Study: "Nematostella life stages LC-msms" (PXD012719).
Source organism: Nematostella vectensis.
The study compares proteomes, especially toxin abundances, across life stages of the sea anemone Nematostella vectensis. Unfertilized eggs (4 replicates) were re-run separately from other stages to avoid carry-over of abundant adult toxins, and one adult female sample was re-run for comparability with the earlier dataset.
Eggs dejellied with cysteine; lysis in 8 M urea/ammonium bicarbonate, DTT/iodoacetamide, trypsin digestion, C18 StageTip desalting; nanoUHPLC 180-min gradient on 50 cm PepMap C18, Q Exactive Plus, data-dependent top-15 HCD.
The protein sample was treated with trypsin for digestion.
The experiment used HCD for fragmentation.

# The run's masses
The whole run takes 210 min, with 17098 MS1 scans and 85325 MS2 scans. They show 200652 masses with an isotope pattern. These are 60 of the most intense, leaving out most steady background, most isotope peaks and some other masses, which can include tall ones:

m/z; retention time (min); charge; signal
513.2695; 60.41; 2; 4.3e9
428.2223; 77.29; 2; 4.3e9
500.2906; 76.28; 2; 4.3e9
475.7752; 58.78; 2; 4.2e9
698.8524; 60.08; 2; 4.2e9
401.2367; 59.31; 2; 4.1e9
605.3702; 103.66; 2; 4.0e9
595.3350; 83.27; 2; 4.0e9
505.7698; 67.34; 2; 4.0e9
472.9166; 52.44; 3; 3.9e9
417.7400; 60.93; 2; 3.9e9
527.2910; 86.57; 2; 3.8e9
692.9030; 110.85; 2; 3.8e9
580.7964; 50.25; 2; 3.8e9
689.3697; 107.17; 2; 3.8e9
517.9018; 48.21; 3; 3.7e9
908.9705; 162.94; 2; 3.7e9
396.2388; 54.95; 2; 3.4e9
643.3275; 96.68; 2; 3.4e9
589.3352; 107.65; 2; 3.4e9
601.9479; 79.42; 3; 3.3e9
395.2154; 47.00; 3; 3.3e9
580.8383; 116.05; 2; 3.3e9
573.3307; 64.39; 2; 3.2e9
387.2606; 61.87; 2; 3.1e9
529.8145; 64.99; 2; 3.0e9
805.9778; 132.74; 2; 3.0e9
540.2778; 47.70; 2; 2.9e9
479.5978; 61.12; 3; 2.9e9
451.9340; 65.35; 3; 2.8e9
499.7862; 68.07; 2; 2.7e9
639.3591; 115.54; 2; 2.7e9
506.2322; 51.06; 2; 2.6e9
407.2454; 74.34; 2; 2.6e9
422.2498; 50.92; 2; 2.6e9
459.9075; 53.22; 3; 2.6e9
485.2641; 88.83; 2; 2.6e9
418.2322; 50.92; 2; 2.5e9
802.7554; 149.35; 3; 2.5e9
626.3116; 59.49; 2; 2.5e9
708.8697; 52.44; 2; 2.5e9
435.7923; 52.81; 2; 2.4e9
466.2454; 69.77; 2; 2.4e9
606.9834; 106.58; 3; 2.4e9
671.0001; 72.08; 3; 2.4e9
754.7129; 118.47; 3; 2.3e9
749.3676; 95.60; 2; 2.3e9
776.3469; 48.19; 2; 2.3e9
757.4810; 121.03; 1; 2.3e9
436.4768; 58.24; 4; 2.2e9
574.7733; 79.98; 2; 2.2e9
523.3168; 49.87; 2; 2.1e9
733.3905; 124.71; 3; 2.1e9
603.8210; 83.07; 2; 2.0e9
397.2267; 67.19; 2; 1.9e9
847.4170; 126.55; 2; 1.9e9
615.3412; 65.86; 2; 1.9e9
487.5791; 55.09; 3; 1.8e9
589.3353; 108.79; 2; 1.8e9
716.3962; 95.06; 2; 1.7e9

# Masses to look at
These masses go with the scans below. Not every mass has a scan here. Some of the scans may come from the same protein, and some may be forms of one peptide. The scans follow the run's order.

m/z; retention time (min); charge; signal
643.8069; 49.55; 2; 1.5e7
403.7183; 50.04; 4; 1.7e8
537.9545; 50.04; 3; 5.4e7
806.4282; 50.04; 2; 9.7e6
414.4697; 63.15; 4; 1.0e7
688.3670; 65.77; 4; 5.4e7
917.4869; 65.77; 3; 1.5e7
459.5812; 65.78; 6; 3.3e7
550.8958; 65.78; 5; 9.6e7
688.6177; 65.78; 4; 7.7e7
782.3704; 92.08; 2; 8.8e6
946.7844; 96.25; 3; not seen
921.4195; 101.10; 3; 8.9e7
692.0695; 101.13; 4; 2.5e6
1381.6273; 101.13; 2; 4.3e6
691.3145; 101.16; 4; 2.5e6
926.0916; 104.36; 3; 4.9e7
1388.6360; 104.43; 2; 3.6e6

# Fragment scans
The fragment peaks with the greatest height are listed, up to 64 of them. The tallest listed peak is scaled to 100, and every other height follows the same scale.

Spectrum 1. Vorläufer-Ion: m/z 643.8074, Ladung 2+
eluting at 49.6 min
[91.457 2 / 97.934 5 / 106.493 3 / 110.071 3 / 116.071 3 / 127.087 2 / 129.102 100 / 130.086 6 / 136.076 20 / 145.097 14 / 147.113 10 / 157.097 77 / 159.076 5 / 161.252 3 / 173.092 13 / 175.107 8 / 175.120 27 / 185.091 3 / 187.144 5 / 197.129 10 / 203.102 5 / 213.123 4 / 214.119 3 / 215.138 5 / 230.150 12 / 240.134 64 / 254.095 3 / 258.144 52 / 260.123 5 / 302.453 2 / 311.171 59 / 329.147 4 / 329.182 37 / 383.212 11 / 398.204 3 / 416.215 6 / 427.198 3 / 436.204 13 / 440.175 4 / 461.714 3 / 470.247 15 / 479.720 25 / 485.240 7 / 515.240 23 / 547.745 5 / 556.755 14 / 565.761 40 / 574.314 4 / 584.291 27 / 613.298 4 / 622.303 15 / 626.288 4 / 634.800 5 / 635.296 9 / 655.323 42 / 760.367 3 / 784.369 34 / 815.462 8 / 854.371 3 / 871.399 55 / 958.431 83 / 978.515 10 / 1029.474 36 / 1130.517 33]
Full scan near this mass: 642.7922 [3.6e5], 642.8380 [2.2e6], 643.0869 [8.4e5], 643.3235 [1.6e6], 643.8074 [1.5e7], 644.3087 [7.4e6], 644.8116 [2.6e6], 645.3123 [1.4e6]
Shortlist:
  (+43.01)-ITASSEANSAHR (90%)
From: Uncharacterized protein (NEMVEDRAFT_v1g247592, A7SV43)
Fragment ions:
[91.457 2 "none" / 97.934 5 "none" / 106.493 3 "none" / 110.071 3 "imm H" / 116.071 3 "none" / 127.087 2 "none" / 129.102 100 "a1" / 130.086 6 "none" / 136.076 20 "none" / 145.097 14 "int(TA-CO)" / 147.113 10 "none" / 157.097 77 "b1" / 159.076 5 "int(AS)" / 161.252 3 "none" / 173.092 13 "int(TA)" / 175.107 8 "none" / 175.120 27 "y1" / 185.091 3 "none" / 187.144 5 "none" / 197.129 10 "none" / 203.102 5 "none" / 213.123 4 "none" / 214.119 3 "none" / 215.138 5 "none" / 230.150 12 "a2" / 240.134 64 "b2-H2O" / 254.095 3 "none" / 258.144 52 "b2" / 260.123 5 "int(TAS)" / 302.453 2 "none" / 311.171 59 "b3-H2O" / 329.147 4 "none" / 329.182 37 "b3" / 383.212 11 "y3" / 398.204 3 "b4-H2O" / 416.215 6 "b4" / 427.198 3 "y8-H2O++" / 436.204 13 "y8++" / 440.175 4 "none" / 461.714 3 "none" / 470.247 15 "y4" / 479.720 25 "y9++" / 485.240 7 "b5-H2O" / 515.240 23 "y10++" / 547.745 5 "b11-H2O++" / 556.755 14 "b11++" / 565.761 40 "y11++" / 574.314 4 "none" / 584.291 27 "y5" / 613.298 4 "none" / 622.303 15 "none" / 626.288 4 "none" / 634.800 5 "precursor-H2O++" / 635.296 9 "precursor-NH3++" / 655.323 42 "y6" / 760.367 3 "none" / 784.369 34 "y7" / 815.462 8 "none" / 854.371 3 "y8-NH3" / 871.399 55 "y8" / 958.431 83 "y9" / 978.515 10 "none" / 1029.474 36 "y10" / 1130.517 33 "y11"]

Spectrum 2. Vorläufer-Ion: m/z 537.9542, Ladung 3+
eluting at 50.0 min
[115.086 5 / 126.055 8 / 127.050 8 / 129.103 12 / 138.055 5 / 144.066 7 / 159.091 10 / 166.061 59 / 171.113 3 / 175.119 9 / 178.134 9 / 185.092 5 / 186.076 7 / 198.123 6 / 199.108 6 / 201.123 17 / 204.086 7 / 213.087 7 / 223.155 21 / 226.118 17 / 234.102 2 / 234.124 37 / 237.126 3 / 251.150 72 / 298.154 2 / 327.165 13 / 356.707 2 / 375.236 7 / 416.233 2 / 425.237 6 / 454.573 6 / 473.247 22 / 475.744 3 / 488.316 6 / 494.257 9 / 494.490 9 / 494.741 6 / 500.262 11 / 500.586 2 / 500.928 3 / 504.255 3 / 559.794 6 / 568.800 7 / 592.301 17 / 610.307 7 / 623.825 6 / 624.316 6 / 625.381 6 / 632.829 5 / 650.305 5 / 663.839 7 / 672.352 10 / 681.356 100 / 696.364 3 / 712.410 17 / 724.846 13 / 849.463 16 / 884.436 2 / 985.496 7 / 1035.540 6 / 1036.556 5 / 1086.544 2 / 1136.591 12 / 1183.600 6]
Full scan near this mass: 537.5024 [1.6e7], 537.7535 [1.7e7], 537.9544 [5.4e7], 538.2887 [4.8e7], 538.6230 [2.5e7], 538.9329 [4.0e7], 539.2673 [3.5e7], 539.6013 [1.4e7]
Shortlist:
  IHPQTWHSHISLR (99%)
From: Uncharacterized protein (NEMVEDRAFT_v1g247592, A7SV43)
Fragment ions:
[115.086 5 "none" / 126.055 8 "none" / 127.050 8 "none" / 129.103 12 "none" / 138.055 5 "none" / 144.066 7 "none" / 159.091 10 "imm W" / 166.061 59 "none" / 171.113 3 "none" / 175.119 9 "y1" / 178.134 9 "none" / 185.092 5 "none" / 186.076 7 "none" / 198.123 6 "int(PQ-CO)" / 199.108 6 "none" / 201.123 17 "int(IS)" / 204.086 7 "none" / 213.087 7 "none" / 223.155 21 "a2" / 226.118 17 "int(PQ)" / 234.102 2 "none" / 234.124 37 "none" / 237.126 3 "none" / 251.150 72 "b2" / 298.154 2 "none" / 327.165 13 "int(PQT)" / 356.707 2 "y6++" / 375.236 7 "y3" / 416.233 2 "y7-H2O++" / 425.237 6 "y7++" / 454.573 6 "y11+++" / 473.247 22 "none" / 475.744 3 "none" / 488.316 6 "y4" / 494.257 9 "none" / 494.490 9 "none" / 494.741 6 "none" / 500.262 11 "y12+++" / 500.586 2 "none" / 500.928 3 "none" / 504.255 3 "none" / 559.794 6 "y9-H2O++" / 568.800 7 "y9++" / 592.301 17 "none" / 610.307 7 "b10-H2O++" / 623.825 6 "y10-H2O++" / 624.316 6 "y10-NH3++" / 625.381 6 "y5" / 632.829 5 "y10++" / 650.305 5 "int(PQTWH)" / 663.839 7 "none" / 672.352 10 "y11-H2O++" / 681.356 100 "y11++" / 696.364 3 "none" / 712.410 17 "y6" / 724.846 13 "none" / 849.463 16 "y7" / 884.436 2 "none" / 985.496 7 "none" / 1035.540 6 "y8" / 1036.556 5 "none" / 1086.544 2 "none" / 1136.591 12 "y9" / 1183.600 6 "none"]

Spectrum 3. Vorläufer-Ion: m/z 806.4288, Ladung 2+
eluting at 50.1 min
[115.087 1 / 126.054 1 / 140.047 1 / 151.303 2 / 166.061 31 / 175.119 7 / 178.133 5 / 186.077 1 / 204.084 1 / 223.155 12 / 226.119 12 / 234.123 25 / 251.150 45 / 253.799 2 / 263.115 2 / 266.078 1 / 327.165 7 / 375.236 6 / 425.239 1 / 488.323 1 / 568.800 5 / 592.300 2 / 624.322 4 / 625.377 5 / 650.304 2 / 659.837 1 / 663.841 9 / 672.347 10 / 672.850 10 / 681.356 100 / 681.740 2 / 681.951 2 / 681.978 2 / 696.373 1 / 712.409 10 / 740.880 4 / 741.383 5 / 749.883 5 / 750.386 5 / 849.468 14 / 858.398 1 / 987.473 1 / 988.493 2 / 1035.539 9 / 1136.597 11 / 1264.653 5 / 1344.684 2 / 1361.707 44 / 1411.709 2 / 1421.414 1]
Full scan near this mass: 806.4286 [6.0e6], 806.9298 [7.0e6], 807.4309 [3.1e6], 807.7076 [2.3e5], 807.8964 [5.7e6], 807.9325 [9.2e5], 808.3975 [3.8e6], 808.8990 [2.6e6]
The same neutral mass as scan 2, at another charge and at about the same time. Recurring here: that scan's y5, y6, y7, y7++, y8, y9, y9++ and y11++.
Shortlist:
  IHPQTWHSHISLR (99%)
From: Uncharacterized protein (NEMVEDRAFT_v1g247592, A7SV43)
Fragment ions:
[115.087 1 "none" / 126.054 1 "none" / 140.047 1 "none" / 151.303 2 "none" / 166.061 31 "none" / 175.119 7 "y1" / 178.133 5 "none" / 186.077 1 "none" / 204.084 1 "none" / 223.155 12 "a2" / 226.119 12 "int(PQ)" / 234.123 25 "none" / 251.150 45 "b2" / 253.799 2 "none" / 263.115 2 "none" / 266.078 1 "none" / 327.165 7 "int(PQT)" / 375.236 6 "y3" / 425.239 1 "y7++" / 488.323 1 "y4" / 568.800 5 "y9++" / 592.300 2 "none" / 624.322 4 "y10-NH3++" / 625.377 5 "y5" / 650.304 2 "int(PQTWH)" / 659.837 1 "none" / 663.841 9 "none" / 672.347 10 "y11-H2O++" / 672.850 10 "y11-NH3++" / 681.356 100 "y11++" / 681.740 2 "none" / 681.951 2 "none" / 681.978 2 "none" / 696.373 1 "none" / 712.409 10 "y6" / 740.880 4 "y12-H2O++" / 741.383 5 "y12-H2O++ isotope" / 749.883 5 "y12++" / 750.386 5 "y12++ isotope" / 849.468 14 "y7" / 858.398 1 "none" / 987.473 1 "b8" / 988.493 2 "none" / 1035.539 9 "y8" / 1136.597 11 "y9" / 1264.653 5 "y10" / 1344.684 2 "y11-NH3" / 1361.707 44 "y11" / 1411.709 2 "none" / 1421.414 1 "none"]

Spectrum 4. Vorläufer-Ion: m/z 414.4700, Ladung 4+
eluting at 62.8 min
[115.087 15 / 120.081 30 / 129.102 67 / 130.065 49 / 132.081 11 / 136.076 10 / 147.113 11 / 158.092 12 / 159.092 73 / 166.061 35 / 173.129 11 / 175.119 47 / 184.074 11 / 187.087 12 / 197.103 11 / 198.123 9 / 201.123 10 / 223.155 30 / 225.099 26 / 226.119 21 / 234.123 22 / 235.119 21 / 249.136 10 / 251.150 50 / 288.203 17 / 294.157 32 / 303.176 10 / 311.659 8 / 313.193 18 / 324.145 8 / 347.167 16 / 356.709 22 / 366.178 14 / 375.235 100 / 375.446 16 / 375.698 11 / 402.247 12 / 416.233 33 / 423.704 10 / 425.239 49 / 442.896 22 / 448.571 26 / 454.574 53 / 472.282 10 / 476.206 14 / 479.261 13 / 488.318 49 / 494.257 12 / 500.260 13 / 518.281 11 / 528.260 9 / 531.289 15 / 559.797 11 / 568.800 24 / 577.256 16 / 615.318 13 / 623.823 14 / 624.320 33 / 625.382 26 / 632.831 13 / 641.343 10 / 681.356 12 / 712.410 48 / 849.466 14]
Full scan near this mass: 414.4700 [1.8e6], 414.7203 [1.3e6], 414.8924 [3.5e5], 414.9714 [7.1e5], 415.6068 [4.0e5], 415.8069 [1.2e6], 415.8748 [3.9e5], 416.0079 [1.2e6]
Relative to scan 3, the neutral mass is about 43.01 Da heavier. Recurring here: that scan's y3, y4, y5, y6, y7, y7++, y9++ and y11++. Moved by the same mass: that scan's b2 to 294.157.
Shortlist:
  (+43.01)-IHPQTWHSHISLR (80%)
  something else (20%)
From: Uncharacterized protein (NEMVEDRAFT_v1g247592, A7SV43), if the peptide is right
Fragment ions:
[115.087 15 "none" / 120.081 30 "none" / 129.102 67 "a1" / 130.065 49 "none" / 132.081 11 "none" / 136.076 10 "none" / 147.113 11 "none" / 158.092 12 "y1-NH3" / 159.092 73 "imm W" / 166.061 35 "none" / 173.129 11 "int(IS-CO)" / 175.119 47 "y1" / 184.074 11 "none" / 187.087 12 "none" / 197.103 11 "int(HS-CO)" / 198.123 9 "int(PQ-CO)" / 201.123 10 "int(IS)" / 223.155 30 "int(HI-CO)" / 225.099 26 "int(HS)" / 226.119 21 "int(PQ)" / 234.123 22 "none" / 235.119 21 "int(HP)" / 249.136 10 "none" / 251.150 50 "int(HI)" / 288.203 17 "y2" / 294.157 32 "b2" / 303.176 10 "none" / 311.659 8 "none" / 313.193 18 "y5++" / 324.145 8 "int(WH)" / 347.167 16 "none" / 356.709 22 "y6++" / 366.178 14 "none" / 375.235 100 "y3" / 375.446 16 "y12++++" / 375.698 11 "y12++++ isotope" / 402.247 12 "none" / 416.233 33 "y7-H2O++" / 423.704 10 "none" / 425.239 49 "y7++" / 442.896 22 "none" / 448.571 26 "none" / 454.574 53 "y11+++" / 472.282 10 "none" / 476.206 14 "none" / 479.261 13 "none" / 488.318 49 "y4" / 494.257 12 "b12+++" / 500.260 13 "y12+++" / 518.281 11 "y8++" / 528.260 9 "none" / 531.289 15 "none" / 559.797 11 "y9-H2O++" / 568.800 24 "y9++" / 577.256 16 "none" / 615.318 13 "none" / 623.823 14 "y10-H2O++" / 624.320 33 "y10-NH3++" / 625.382 26 "y5" / 632.831 13 "y10++" / 641.343 10 "none" / 681.356 12 "y11++" / 712.410 48 "y6" / 849.466 14 "y7"]

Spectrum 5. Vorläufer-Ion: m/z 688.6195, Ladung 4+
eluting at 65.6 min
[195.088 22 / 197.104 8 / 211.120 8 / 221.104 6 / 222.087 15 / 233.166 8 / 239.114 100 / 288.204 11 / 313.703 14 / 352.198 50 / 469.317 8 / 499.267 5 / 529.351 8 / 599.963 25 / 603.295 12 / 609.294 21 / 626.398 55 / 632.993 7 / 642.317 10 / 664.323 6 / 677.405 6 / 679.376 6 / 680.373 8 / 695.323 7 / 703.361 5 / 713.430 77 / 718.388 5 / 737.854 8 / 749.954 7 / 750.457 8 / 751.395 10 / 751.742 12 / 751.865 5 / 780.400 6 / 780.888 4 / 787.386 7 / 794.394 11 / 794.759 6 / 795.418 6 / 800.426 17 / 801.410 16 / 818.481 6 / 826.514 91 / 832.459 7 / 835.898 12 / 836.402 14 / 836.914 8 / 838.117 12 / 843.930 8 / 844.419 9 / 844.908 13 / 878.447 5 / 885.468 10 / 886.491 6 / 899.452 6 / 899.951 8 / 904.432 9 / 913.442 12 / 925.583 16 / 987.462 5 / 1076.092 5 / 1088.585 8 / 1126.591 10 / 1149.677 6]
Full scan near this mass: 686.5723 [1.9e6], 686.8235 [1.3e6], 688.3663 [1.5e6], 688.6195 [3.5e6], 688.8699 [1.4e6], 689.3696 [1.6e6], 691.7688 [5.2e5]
Shortlist:
  THIFTGNTDQHHIVSHVISPAVIAR via the M+1 peak (99%)
From: Uncharacterized protein (NEMVEDRAFT_v1g247592, A7SV43)
Fragment ions:
[195.088 22 "none" / 197.104 8 "none" / 211.120 8 "a2" / 221.104 6 "b2-H2O" / 222.087 15 "none" / 233.166 8 "none" / 239.114 100 "b2" / 288.204 11 "none" / 313.703 14 "y6++" / 352.198 50 "b3" / 469.317 8 "none" / 499.267 5 "b4" / 529.351 8 "y5" / 599.963 25 "none" / 603.295 12 "none" / 609.294 21 "b16+++" / 626.398 55 "y6" / 632.993 7 "none" / 642.317 10 "b17+++" / 664.323 6 "none" / 677.405 6 "none" / 679.376 6 "none" / 680.373 8 "none" / 695.323 7 "b12++" / 703.361 5 "none" / 713.430 77 "y7" / 718.388 5 "none" / 737.854 8 "none" / 749.954 7 "y14++" / 750.457 8 "y14++ isotope" / 751.395 10 "y21+++" / 751.742 12 "none" / 751.865 5 "b13++" / 780.400 6 "none" / 780.888 4 "none" / 787.386 7 "none" / 794.394 11 "none" / 794.759 6 "none" / 795.418 6 "none" / 800.426 17 "y22+++" / 801.410 16 "b14++" / 818.481 6 "y15++" / 826.514 91 "y8" / 832.459 7 "none" / 835.898 12 "b15-H2O++" / 836.402 14 "b15-NH3++" / 836.914 8 "none" / 838.117 12 "y23+++" / 843.930 8 "none" / 844.419 9 "none" / 844.908 13 "b15++" / 878.447 5 "none" / 885.468 10 "none" / 886.491 6 "none" / 899.452 6 "none" / 899.951 8 "none" / 904.432 9 "b16-H2O++" / 913.442 12 "b16++" / 925.583 16 "y9" / 987.462 5 "b9" / 1076.092 5 "y20++" / 1088.585 8 "none" / 1126.591 10 "y21++" / 1149.677 6 "y11"]

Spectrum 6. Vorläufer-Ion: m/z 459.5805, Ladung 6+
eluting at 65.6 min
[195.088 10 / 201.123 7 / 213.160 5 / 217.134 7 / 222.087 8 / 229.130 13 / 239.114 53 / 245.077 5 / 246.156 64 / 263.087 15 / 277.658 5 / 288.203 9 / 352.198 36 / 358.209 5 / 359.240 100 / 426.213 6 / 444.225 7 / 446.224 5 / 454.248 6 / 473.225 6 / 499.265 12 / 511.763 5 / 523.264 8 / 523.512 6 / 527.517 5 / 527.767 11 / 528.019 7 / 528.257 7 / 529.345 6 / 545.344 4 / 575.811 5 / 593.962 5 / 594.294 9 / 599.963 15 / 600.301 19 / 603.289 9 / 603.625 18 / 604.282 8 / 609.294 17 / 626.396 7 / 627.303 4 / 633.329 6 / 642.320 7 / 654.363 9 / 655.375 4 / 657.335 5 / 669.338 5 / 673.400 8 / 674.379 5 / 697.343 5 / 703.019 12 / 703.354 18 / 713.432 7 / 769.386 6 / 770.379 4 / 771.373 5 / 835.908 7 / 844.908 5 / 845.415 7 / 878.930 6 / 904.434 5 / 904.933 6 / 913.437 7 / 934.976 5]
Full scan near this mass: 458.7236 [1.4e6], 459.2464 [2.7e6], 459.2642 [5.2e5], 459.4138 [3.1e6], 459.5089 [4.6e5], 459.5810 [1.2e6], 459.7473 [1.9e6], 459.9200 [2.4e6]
Shortlist:
  THIFTGNTDQHHIVSHVISPAVIAR via the M+2 peak (98%)
From: Uncharacterized protein (NEMVEDRAFT_v1g247592, A7SV43)
Fragment ions:
[195.088 10 "none" / 201.123 7 "int(IS)" / 213.160 5 "int(IV)" / 217.134 7 "none" / 222.087 8 "none" / 229.130 13 "y2-NH3" / 239.114 53 "b2" / 245.077 5 "none" / 246.156 64 "y2" / 263.087 15 "none" / 277.658 5 "none" / 288.203 9 "none" / 352.198 36 "b3" / 358.209 5 "none" / 359.240 100 "y3" / 426.213 6 "none" / 444.225 7 "none" / 446.224 5 "none" / 454.248 6 "none" / 473.225 6 "none" / 499.265 12 "b4" / 511.763 5 "none" / 523.264 8 "none" / 523.512 6 "none" / 527.517 5 "none" / 527.767 11 "none" / 528.019 7 "none" / 528.257 7 "none" / 529.345 6 "y5" / 545.344 4 "none" / 575.811 5 "none" / 593.962 5 "none" / 594.294 9 "none" / 599.963 15 "none" / 600.301 19 "none" / 603.289 9 "none" / 603.625 18 "none" / 604.282 8 "none" / 609.294 17 "b16+++" / 626.396 7 "y6" / 627.303 4 "none" / 633.329 6 "none" / 642.320 7 "b17+++" / 654.363 9 "none" / 655.375 4 "none" / 657.335 5 "b6" / 669.338 5 "none" / 673.400 8 "none" / 674.379 5 "none" / 697.343 5 "none" / 703.019 12 "none" / 703.354 18 "none" / 713.432 7 "y7" / 769.386 6 "none" / 770.379 4 "none" / 771.373 5 "b7" / 835.908 7 "b15-H2O++" / 844.908 5 "b15++" / 845.415 7 "b15++ isotope" / 878.930 6 "none" / 904.434 5 "b16-H2O++" / 904.933 6 "b16-NH3++" / 913.437 7 "b16++" / 934.976 5 "none"]

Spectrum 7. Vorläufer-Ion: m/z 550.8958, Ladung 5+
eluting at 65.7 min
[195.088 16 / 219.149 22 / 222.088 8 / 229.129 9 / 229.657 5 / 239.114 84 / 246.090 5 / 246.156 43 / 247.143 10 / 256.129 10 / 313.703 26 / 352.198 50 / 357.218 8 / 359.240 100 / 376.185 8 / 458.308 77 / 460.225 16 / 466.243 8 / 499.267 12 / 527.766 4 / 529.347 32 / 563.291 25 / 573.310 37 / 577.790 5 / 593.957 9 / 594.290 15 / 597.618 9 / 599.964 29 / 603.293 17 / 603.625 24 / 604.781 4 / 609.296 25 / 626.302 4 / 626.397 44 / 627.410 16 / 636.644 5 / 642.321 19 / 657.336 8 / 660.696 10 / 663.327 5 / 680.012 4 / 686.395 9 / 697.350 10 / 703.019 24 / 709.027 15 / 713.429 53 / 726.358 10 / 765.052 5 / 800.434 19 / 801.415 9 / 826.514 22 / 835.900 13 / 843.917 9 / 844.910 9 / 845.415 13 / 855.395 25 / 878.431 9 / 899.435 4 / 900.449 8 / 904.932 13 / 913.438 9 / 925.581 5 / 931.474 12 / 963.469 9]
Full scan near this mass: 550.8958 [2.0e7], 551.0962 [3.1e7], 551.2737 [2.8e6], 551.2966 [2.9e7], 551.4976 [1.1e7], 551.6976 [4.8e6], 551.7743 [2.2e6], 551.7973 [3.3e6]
Shortlist:
  THIFTGNTDQHHIVSHVISPAVIAR (99%)
From: Uncharacterized protein (NEMVEDRAFT_v1g247592, A7SV43)
Fragment ions:
[195.088 16 "none" / 219.149 22 "none" / 222.088 8 "none" / 229.129 9 "y2-NH3" / 229.657 5 "y4++" / 239.114 84 "b2" / 246.090 5 "none" / 246.156 43 "y2" / 247.143 10 "none" / 256.129 10 "int(SPA)" / 313.703 26 "y6++" / 352.198 50 "b3" / 357.218 8 "y7++" / 359.240 100 "y3" / 376.185 8 "none" / 458.308 77 "y4" / 460.225 16 "none" / 466.243 8 "none" / 499.267 12 "b4" / 527.766 4 "none" / 529.347 32 "y5" / 563.291 25 "none" / 573.310 37 "none" / 577.790 5 "none" / 593.957 9 "none" / 594.290 15 "none" / 597.618 9 "none" / 599.964 29 "none" / 603.293 17 "none" / 603.625 24 "none" / 604.781 4 "none" / 609.296 25 "b16+++" / 626.302 4 "none" / 626.397 44 "y6" / 627.410 16 "none" / 636.644 5 "none" / 642.321 19 "b17+++" / 657.336 8 "b6" / 660.696 10 "y18+++" / 663.327 5 "none" / 680.012 4 "b18+++" / 686.395 9 "none" / 697.350 10 "none" / 703.019 24 "none" / 709.027 15 "b19+++" / 713.429 53 "y7" / 726.358 10 "none" / 765.052 5 "b21+++" / 800.434 19 "none" / 801.415 9 "none" / 826.514 22 "y8" / 835.900 13 "b15-H2O++" / 843.917 9 "none" / 844.910 9 "b15++" / 845.415 13 "b15++ isotope" / 855.395 25 "b8-NH3" / 878.431 9 "none" / 899.435 4 "none" / 900.449 8 "none" / 904.932 13 "b16-NH3++" / 913.438 9 "b16++" / 925.581 5 "y9" / 931.474 12 "none" / 963.469 9 "none"]
Probably mixed in: VAMNILNNGR, charge 2, m/z 551.30; its peaks: y4 460.225, y5 573.310, y6 686.395, y7 800.434, y8 931.474

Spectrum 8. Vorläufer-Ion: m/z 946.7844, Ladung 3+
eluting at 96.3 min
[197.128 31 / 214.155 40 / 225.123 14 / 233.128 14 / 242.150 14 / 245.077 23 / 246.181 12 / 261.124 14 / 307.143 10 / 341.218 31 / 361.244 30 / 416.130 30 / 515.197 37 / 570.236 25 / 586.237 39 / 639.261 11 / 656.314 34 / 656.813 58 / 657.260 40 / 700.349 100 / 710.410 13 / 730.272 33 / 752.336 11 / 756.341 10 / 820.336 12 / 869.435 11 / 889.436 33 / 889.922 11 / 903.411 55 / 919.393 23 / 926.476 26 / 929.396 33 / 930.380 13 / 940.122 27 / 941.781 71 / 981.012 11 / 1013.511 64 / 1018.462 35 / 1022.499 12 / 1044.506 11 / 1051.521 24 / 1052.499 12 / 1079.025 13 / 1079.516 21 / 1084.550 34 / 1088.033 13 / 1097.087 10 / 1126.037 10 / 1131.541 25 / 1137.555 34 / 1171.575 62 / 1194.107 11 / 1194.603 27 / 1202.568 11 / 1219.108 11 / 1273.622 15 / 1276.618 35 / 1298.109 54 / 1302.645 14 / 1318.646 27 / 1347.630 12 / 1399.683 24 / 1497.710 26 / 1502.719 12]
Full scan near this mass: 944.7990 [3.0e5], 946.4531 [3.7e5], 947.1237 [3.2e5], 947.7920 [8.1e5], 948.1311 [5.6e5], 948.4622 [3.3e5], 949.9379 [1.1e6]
Shortlist:
  QLGC(+57.02)QC(+57.02)LSIKDSQ(+0.98)FSASSEYSVTLK via the M+1 peak (75%)
  QLGC(+57.02)QC(+57.02)LSIKDSQFSASSEYSVTLK via the M+2 peak (15%)
From: Uncharacterized protein (NEMVEDRAFT_v1g247592, A7SV43)
Fragment ions (best match):
[197.128 31 "none" / 214.155 40 "a2" / 225.123 14 "b2-NH3" / 233.128 14 "none" / 242.150 14 "b2" / 245.077 23 "none" / 246.181 12 "none" / 261.124 14 "none" / 307.143 10 "none" / 341.218 31 "none" / 361.244 30 "y3" / 416.130 30 "none" / 515.197 37 "none" / 570.236 25 "b5-NH3" / 586.237 39 "none" / 639.261 11 "none" / 656.314 34 "none" / 656.813 58 "none" / 657.260 40 "none" / 700.349 100 "none" / 710.410 13 "y6" / 730.272 33 "b6-NH3" / 752.336 11 "none" / 756.341 10 "none" / 820.336 12 "none" / 869.435 11 "none" / 889.436 33 "y16++" / 889.922 11 "none" / 903.411 55 "none" / 919.393 23 "none" / 926.476 26 "y8" / 929.396 33 "b8-H2O" / 930.380 13 "b8-NH3" / 940.122 27 "none" / 941.781 71 "none" / 981.012 11 "none" / 1013.511 64 "y9" / 1018.462 35 "none" / 1022.499 12 "none" / 1044.506 11 "none" / 1051.521 24 "none" / 1052.499 12 "none" / 1079.025 13 "none" / 1079.516 21 "none" / 1084.550 34 "y10" / 1088.033 13 "none" / 1097.087 10 "none" / 1126.037 10 "y20++" / 1131.541 25 "none" / 1137.555 34 "none" / 1171.575 62 "y11" / 1194.107 11 "none" / 1194.603 27 "none" / 1202.568 11 "none" / 1219.108 11 "none" / 1273.622 15 "none" / 1276.618 35 "none" / 1298.109 54 "none" / 1302.645 14 "none" / 1318.646 27 "y12" / 1347.630 12 "none" / 1399.683 24 "none" / 1497.710 26 "none" / 1502.719 12 "none"]

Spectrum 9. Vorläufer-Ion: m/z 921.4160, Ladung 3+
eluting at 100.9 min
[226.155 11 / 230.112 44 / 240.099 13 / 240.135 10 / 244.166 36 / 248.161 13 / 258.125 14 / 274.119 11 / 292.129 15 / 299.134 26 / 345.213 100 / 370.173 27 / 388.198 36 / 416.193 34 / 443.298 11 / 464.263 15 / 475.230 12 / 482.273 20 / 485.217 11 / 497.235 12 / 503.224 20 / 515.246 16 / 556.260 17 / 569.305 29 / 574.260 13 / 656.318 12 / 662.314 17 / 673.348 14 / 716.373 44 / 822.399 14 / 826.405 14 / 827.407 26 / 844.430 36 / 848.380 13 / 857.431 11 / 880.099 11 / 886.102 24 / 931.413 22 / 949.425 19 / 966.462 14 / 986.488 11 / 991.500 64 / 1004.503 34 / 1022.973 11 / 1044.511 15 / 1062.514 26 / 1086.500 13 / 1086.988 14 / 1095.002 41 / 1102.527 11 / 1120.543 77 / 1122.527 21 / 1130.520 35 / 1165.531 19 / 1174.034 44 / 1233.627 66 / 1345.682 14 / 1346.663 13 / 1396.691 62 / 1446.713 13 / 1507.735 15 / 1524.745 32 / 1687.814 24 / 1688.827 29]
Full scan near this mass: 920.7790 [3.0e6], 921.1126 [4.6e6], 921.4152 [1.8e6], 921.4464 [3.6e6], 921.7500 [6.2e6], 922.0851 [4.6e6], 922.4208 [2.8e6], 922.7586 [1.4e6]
Shortlist:
  TGAWSAGSNDQYQYLEFQFSHPTK (90%)
From: Uncharacterized protein (NEMVEDRAFT_v1g247592, A7SV43)
Fragment ions:
[226.155 11 "none" / 230.112 44 "b3" / 240.099 13 "none" / 240.135 10 "none" / 244.166 36 "none" / 248.161 13 "y2" / 258.125 14 "int(AW)" / 274.119 11 "int(WS)" / 292.129 15 "int(QY)" / 299.134 26 "none" / 345.213 100 "y3" / 370.173 27 "none" / 388.198 36 "a4" / 416.193 34 "b4" / 443.298 11 "none" / 464.263 15 "y4-H2O" / 475.230 12 "a5" / 482.273 20 "y4" / 485.217 11 "b5-H2O" / 497.235 12 "none" / 503.224 20 "b5" / 515.246 16 "none" / 556.260 17 "none" / 569.305 29 "y5" / 574.260 13 "b6" / 656.318 12 "none" / 662.314 17 "none" / 673.348 14 "none" / 716.373 44 "y6" / 822.399 14 "none" / 826.405 14 "none" / 827.407 26 "y7-NH3" / 844.430 36 "y7" / 848.380 13 "none" / 857.431 11 "none" / 880.099 11 "none" / 886.102 24 "none" / 931.413 22 "none" / 949.425 19 "none" / 966.462 14 "none" / 986.488 11 "none" / 991.500 64 "y8" / 1004.503 34 "none" / 1022.973 11 "y16++" / 1044.511 15 "none" / 1062.514 26 "none" / 1086.500 13 "none" / 1086.988 14 "none" / 1095.002 41 "y18++" / 1102.527 11 "y9-H2O" / 1120.543 77 "y9" / 1122.527 21 "none" / 1130.520 35 "y19++" / 1165.531 19 "y20-NH3++" / 1174.034 44 "y20++" / 1233.627 66 "y10" / 1345.682 14 "none" / 1346.663 13 "none" / 1396.691 62 "y11" / 1446.713 13 "none" / 1507.735 15 "y12-NH3" / 1524.745 32 "y12" / 1687.814 24 "y13" / 1688.827 29 "y13 isotope"]

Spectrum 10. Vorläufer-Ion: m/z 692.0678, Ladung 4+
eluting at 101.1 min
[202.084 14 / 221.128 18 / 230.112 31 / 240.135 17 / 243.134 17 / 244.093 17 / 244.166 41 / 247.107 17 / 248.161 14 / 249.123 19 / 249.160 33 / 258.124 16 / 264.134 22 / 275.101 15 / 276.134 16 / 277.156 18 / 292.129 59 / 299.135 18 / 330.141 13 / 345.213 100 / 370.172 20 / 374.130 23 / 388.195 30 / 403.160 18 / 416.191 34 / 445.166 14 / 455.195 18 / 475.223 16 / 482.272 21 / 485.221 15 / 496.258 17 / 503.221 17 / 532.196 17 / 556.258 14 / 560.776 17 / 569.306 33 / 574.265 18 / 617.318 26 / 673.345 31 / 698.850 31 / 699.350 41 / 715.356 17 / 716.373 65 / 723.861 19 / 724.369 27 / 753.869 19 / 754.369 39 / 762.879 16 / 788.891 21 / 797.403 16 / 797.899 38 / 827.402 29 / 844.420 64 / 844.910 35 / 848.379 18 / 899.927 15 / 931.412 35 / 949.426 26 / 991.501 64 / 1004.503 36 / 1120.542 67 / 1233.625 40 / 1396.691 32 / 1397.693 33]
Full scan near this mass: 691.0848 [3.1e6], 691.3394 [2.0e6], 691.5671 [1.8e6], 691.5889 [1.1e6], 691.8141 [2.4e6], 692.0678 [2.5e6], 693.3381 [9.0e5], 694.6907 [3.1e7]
Shortlist:
  TGAWSAGSNDQYQYLEFQFSHPTK via the M+3 peak (75%)
  TGAWSAGSN(+0.98)DQYQYLEFQFSHPTK via the M+2 peak (15%)
From: Uncharacterized protein (NEMVEDRAFT_v1g247592, A7SV43)
Fragment ions (best match):
[202.084 14 "int(SN)" / 221.128 18 "none" / 230.112 31 "b3" / 240.135 17 "none" / 243.134 17 "int(LE)" / 244.093 17 "int(DQ)" / 244.166 41 "none" / 247.107 17 "none" / 248.161 14 "y2" / 249.123 19 "none" / 249.160 33 "int(YL-CO)" / 258.124 16 "int(AW)" / 264.134 22 "int(QY-CO)" / 275.101 15 "none" / 276.134 16 "int(FQ)" / 277.156 18 "int(YL)" / 292.129 59 "int(QY)" / 299.135 18 "none" / 330.141 13 "int(AGSN)" / 345.213 100 "y3" / 370.172 20 "none" / 374.130 23 "int(GSND)" / 388.195 30 "a4" / 403.160 18 "none" / 416.191 34 "b4" / 445.166 14 "int(SNDQ)" / 455.195 18 "int(YQY)" / 475.223 16 "none" / 482.272 21 "y4" / 485.221 15 "b5-H2O" / 496.258 17 "y8++" / 503.221 17 "b5" / 532.196 17 "none" / 556.258 14 "b6-H2O" / 560.776 17 "y9++" / 569.306 33 "y5" / 574.265 18 "b6" / 617.318 26 "y10++" / 673.345 31 "none" / 698.850 31 "y11++" / 699.350 41 "y6-NH3" / 715.356 17 "none" / 716.373 65 "y6" / 723.861 19 "none" / 724.369 27 "none" / 753.869 19 "y12-H2O++" / 754.369 39 "y12-NH3++" / 762.879 16 "y12++" / 788.891 21 "none" / 797.403 16 "none" / 797.899 38 "none" / 827.402 29 "y7-NH3" / 844.420 64 "none" / 844.910 35 "none" / 848.379 18 "none" / 899.927 15 "y14-NH3++" / 931.412 35 "none" / 949.426 26 "none" / 991.501 64 "y8" / 1004.503 36 "none" / 1120.542 67 "y9" / 1233.625 40 "y10" / 1396.691 32 "y11" / 1397.693 33 "y11 isotope"]

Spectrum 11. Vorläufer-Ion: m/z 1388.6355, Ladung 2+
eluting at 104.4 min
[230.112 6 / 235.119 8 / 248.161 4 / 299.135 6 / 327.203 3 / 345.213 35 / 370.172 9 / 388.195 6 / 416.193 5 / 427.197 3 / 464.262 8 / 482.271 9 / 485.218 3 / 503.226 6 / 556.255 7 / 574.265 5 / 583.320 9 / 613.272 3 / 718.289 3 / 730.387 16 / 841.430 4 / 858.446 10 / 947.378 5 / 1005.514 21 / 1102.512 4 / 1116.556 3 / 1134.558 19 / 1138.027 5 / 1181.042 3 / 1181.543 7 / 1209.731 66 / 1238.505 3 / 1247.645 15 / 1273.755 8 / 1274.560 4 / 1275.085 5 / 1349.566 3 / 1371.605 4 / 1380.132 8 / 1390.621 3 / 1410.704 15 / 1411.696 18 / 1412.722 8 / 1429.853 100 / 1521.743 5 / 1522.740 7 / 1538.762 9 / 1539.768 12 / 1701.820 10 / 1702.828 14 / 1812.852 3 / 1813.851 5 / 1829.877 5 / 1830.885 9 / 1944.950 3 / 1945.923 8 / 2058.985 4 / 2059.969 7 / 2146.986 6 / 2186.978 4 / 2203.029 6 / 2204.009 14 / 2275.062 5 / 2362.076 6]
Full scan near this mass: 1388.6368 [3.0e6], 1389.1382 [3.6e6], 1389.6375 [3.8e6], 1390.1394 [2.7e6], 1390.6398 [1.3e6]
Shortlist: unknown

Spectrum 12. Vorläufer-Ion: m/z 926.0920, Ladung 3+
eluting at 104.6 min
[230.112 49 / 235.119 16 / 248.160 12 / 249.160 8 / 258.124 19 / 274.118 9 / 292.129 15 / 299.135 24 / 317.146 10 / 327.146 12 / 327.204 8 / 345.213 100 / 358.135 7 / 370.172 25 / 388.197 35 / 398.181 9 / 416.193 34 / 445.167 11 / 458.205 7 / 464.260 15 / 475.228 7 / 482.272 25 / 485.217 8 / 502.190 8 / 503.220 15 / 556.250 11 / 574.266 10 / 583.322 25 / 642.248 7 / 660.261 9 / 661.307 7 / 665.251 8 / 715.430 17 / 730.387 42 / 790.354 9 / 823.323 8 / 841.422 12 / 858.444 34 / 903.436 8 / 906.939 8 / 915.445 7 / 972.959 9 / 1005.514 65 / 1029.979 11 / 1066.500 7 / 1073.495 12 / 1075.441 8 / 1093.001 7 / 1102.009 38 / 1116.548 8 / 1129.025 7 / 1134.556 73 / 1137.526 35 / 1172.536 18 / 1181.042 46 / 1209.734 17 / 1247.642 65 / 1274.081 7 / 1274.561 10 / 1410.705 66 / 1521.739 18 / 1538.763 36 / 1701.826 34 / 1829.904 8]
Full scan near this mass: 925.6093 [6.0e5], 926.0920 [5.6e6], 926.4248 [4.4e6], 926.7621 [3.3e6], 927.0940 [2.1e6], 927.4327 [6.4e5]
Shortlist: no confident match

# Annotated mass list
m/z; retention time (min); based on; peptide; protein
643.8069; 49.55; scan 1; (+43.01)-ITASSEANSAHR; Uncharacterized protein (A7SV43)
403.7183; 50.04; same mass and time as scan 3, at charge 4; IHPQTWHSHISLR; Uncharacterized protein (A7SV43)
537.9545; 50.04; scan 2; IHPQTWHSHISLR; Uncharacterized protein (A7SV43)
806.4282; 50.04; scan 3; IHPQTWHSHISLR; Uncharacterized protein (A7SV43)
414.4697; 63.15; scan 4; (+43.01)-IHPQTWHSHISLR (uncertain); Uncharacterized protein (A7SV43), if the peptide is right
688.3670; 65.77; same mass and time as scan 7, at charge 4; THIFTGNTDQHHIVSHVISPAVIAR; Uncharacterized protein (A7SV43)
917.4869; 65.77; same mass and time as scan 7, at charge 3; THIFTGNTDQHHIVSHVISPAVIAR; Uncharacterized protein (A7SV43)
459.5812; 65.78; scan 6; THIFTGNTDQHHIVSHVISPAVIAR via the M+2 peak; Uncharacterized protein (A7SV43)
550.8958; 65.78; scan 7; THIFTGNTDQHHIVSHVISPAVIAR; Uncharacterized protein (A7SV43)
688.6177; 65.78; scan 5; THIFTGNTDQHHIVSHVISPAVIAR via the M+1 peak; Uncharacterized protein (A7SV43)
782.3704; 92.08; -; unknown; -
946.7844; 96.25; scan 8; QLGC(+57.02)QC(+57.02)LSIKDSQ(+0.98)FSASSEYSVTLK via the M+1 peak (uncertain); Uncharacterized protein (A7SV43)
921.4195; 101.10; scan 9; TGAWSAGSNDQYQYLEFQFSHPTK; Uncharacterized protein (A7SV43)
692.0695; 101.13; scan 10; TGAWSAGSNDQYQYLEFQFSHPTK via the M+3 peak (uncertain); Uncharacterized protein (A7SV43)
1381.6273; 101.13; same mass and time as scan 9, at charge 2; TGAWSAGSNDQYQYLEFQFSHPTK; Uncharacterized protein (A7SV43)
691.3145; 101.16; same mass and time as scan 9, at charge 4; TGAWSAGSNDQYQYLEFQFSHPTK; Uncharacterized protein (A7SV43)
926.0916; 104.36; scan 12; unknown; -
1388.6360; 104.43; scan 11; unknown; -

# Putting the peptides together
- Scans 1, 2, 3, 5, 6, 7, 8, 9 and 10: 5 peptides of Uncharacterized protein (NEMVEDRAFT_v1g247592, A7SV43). These scans cover residues 823-834, 849-872, 911-935, 939-951 and 972-996 of its 1323 residues. Scan 4 may belong here too.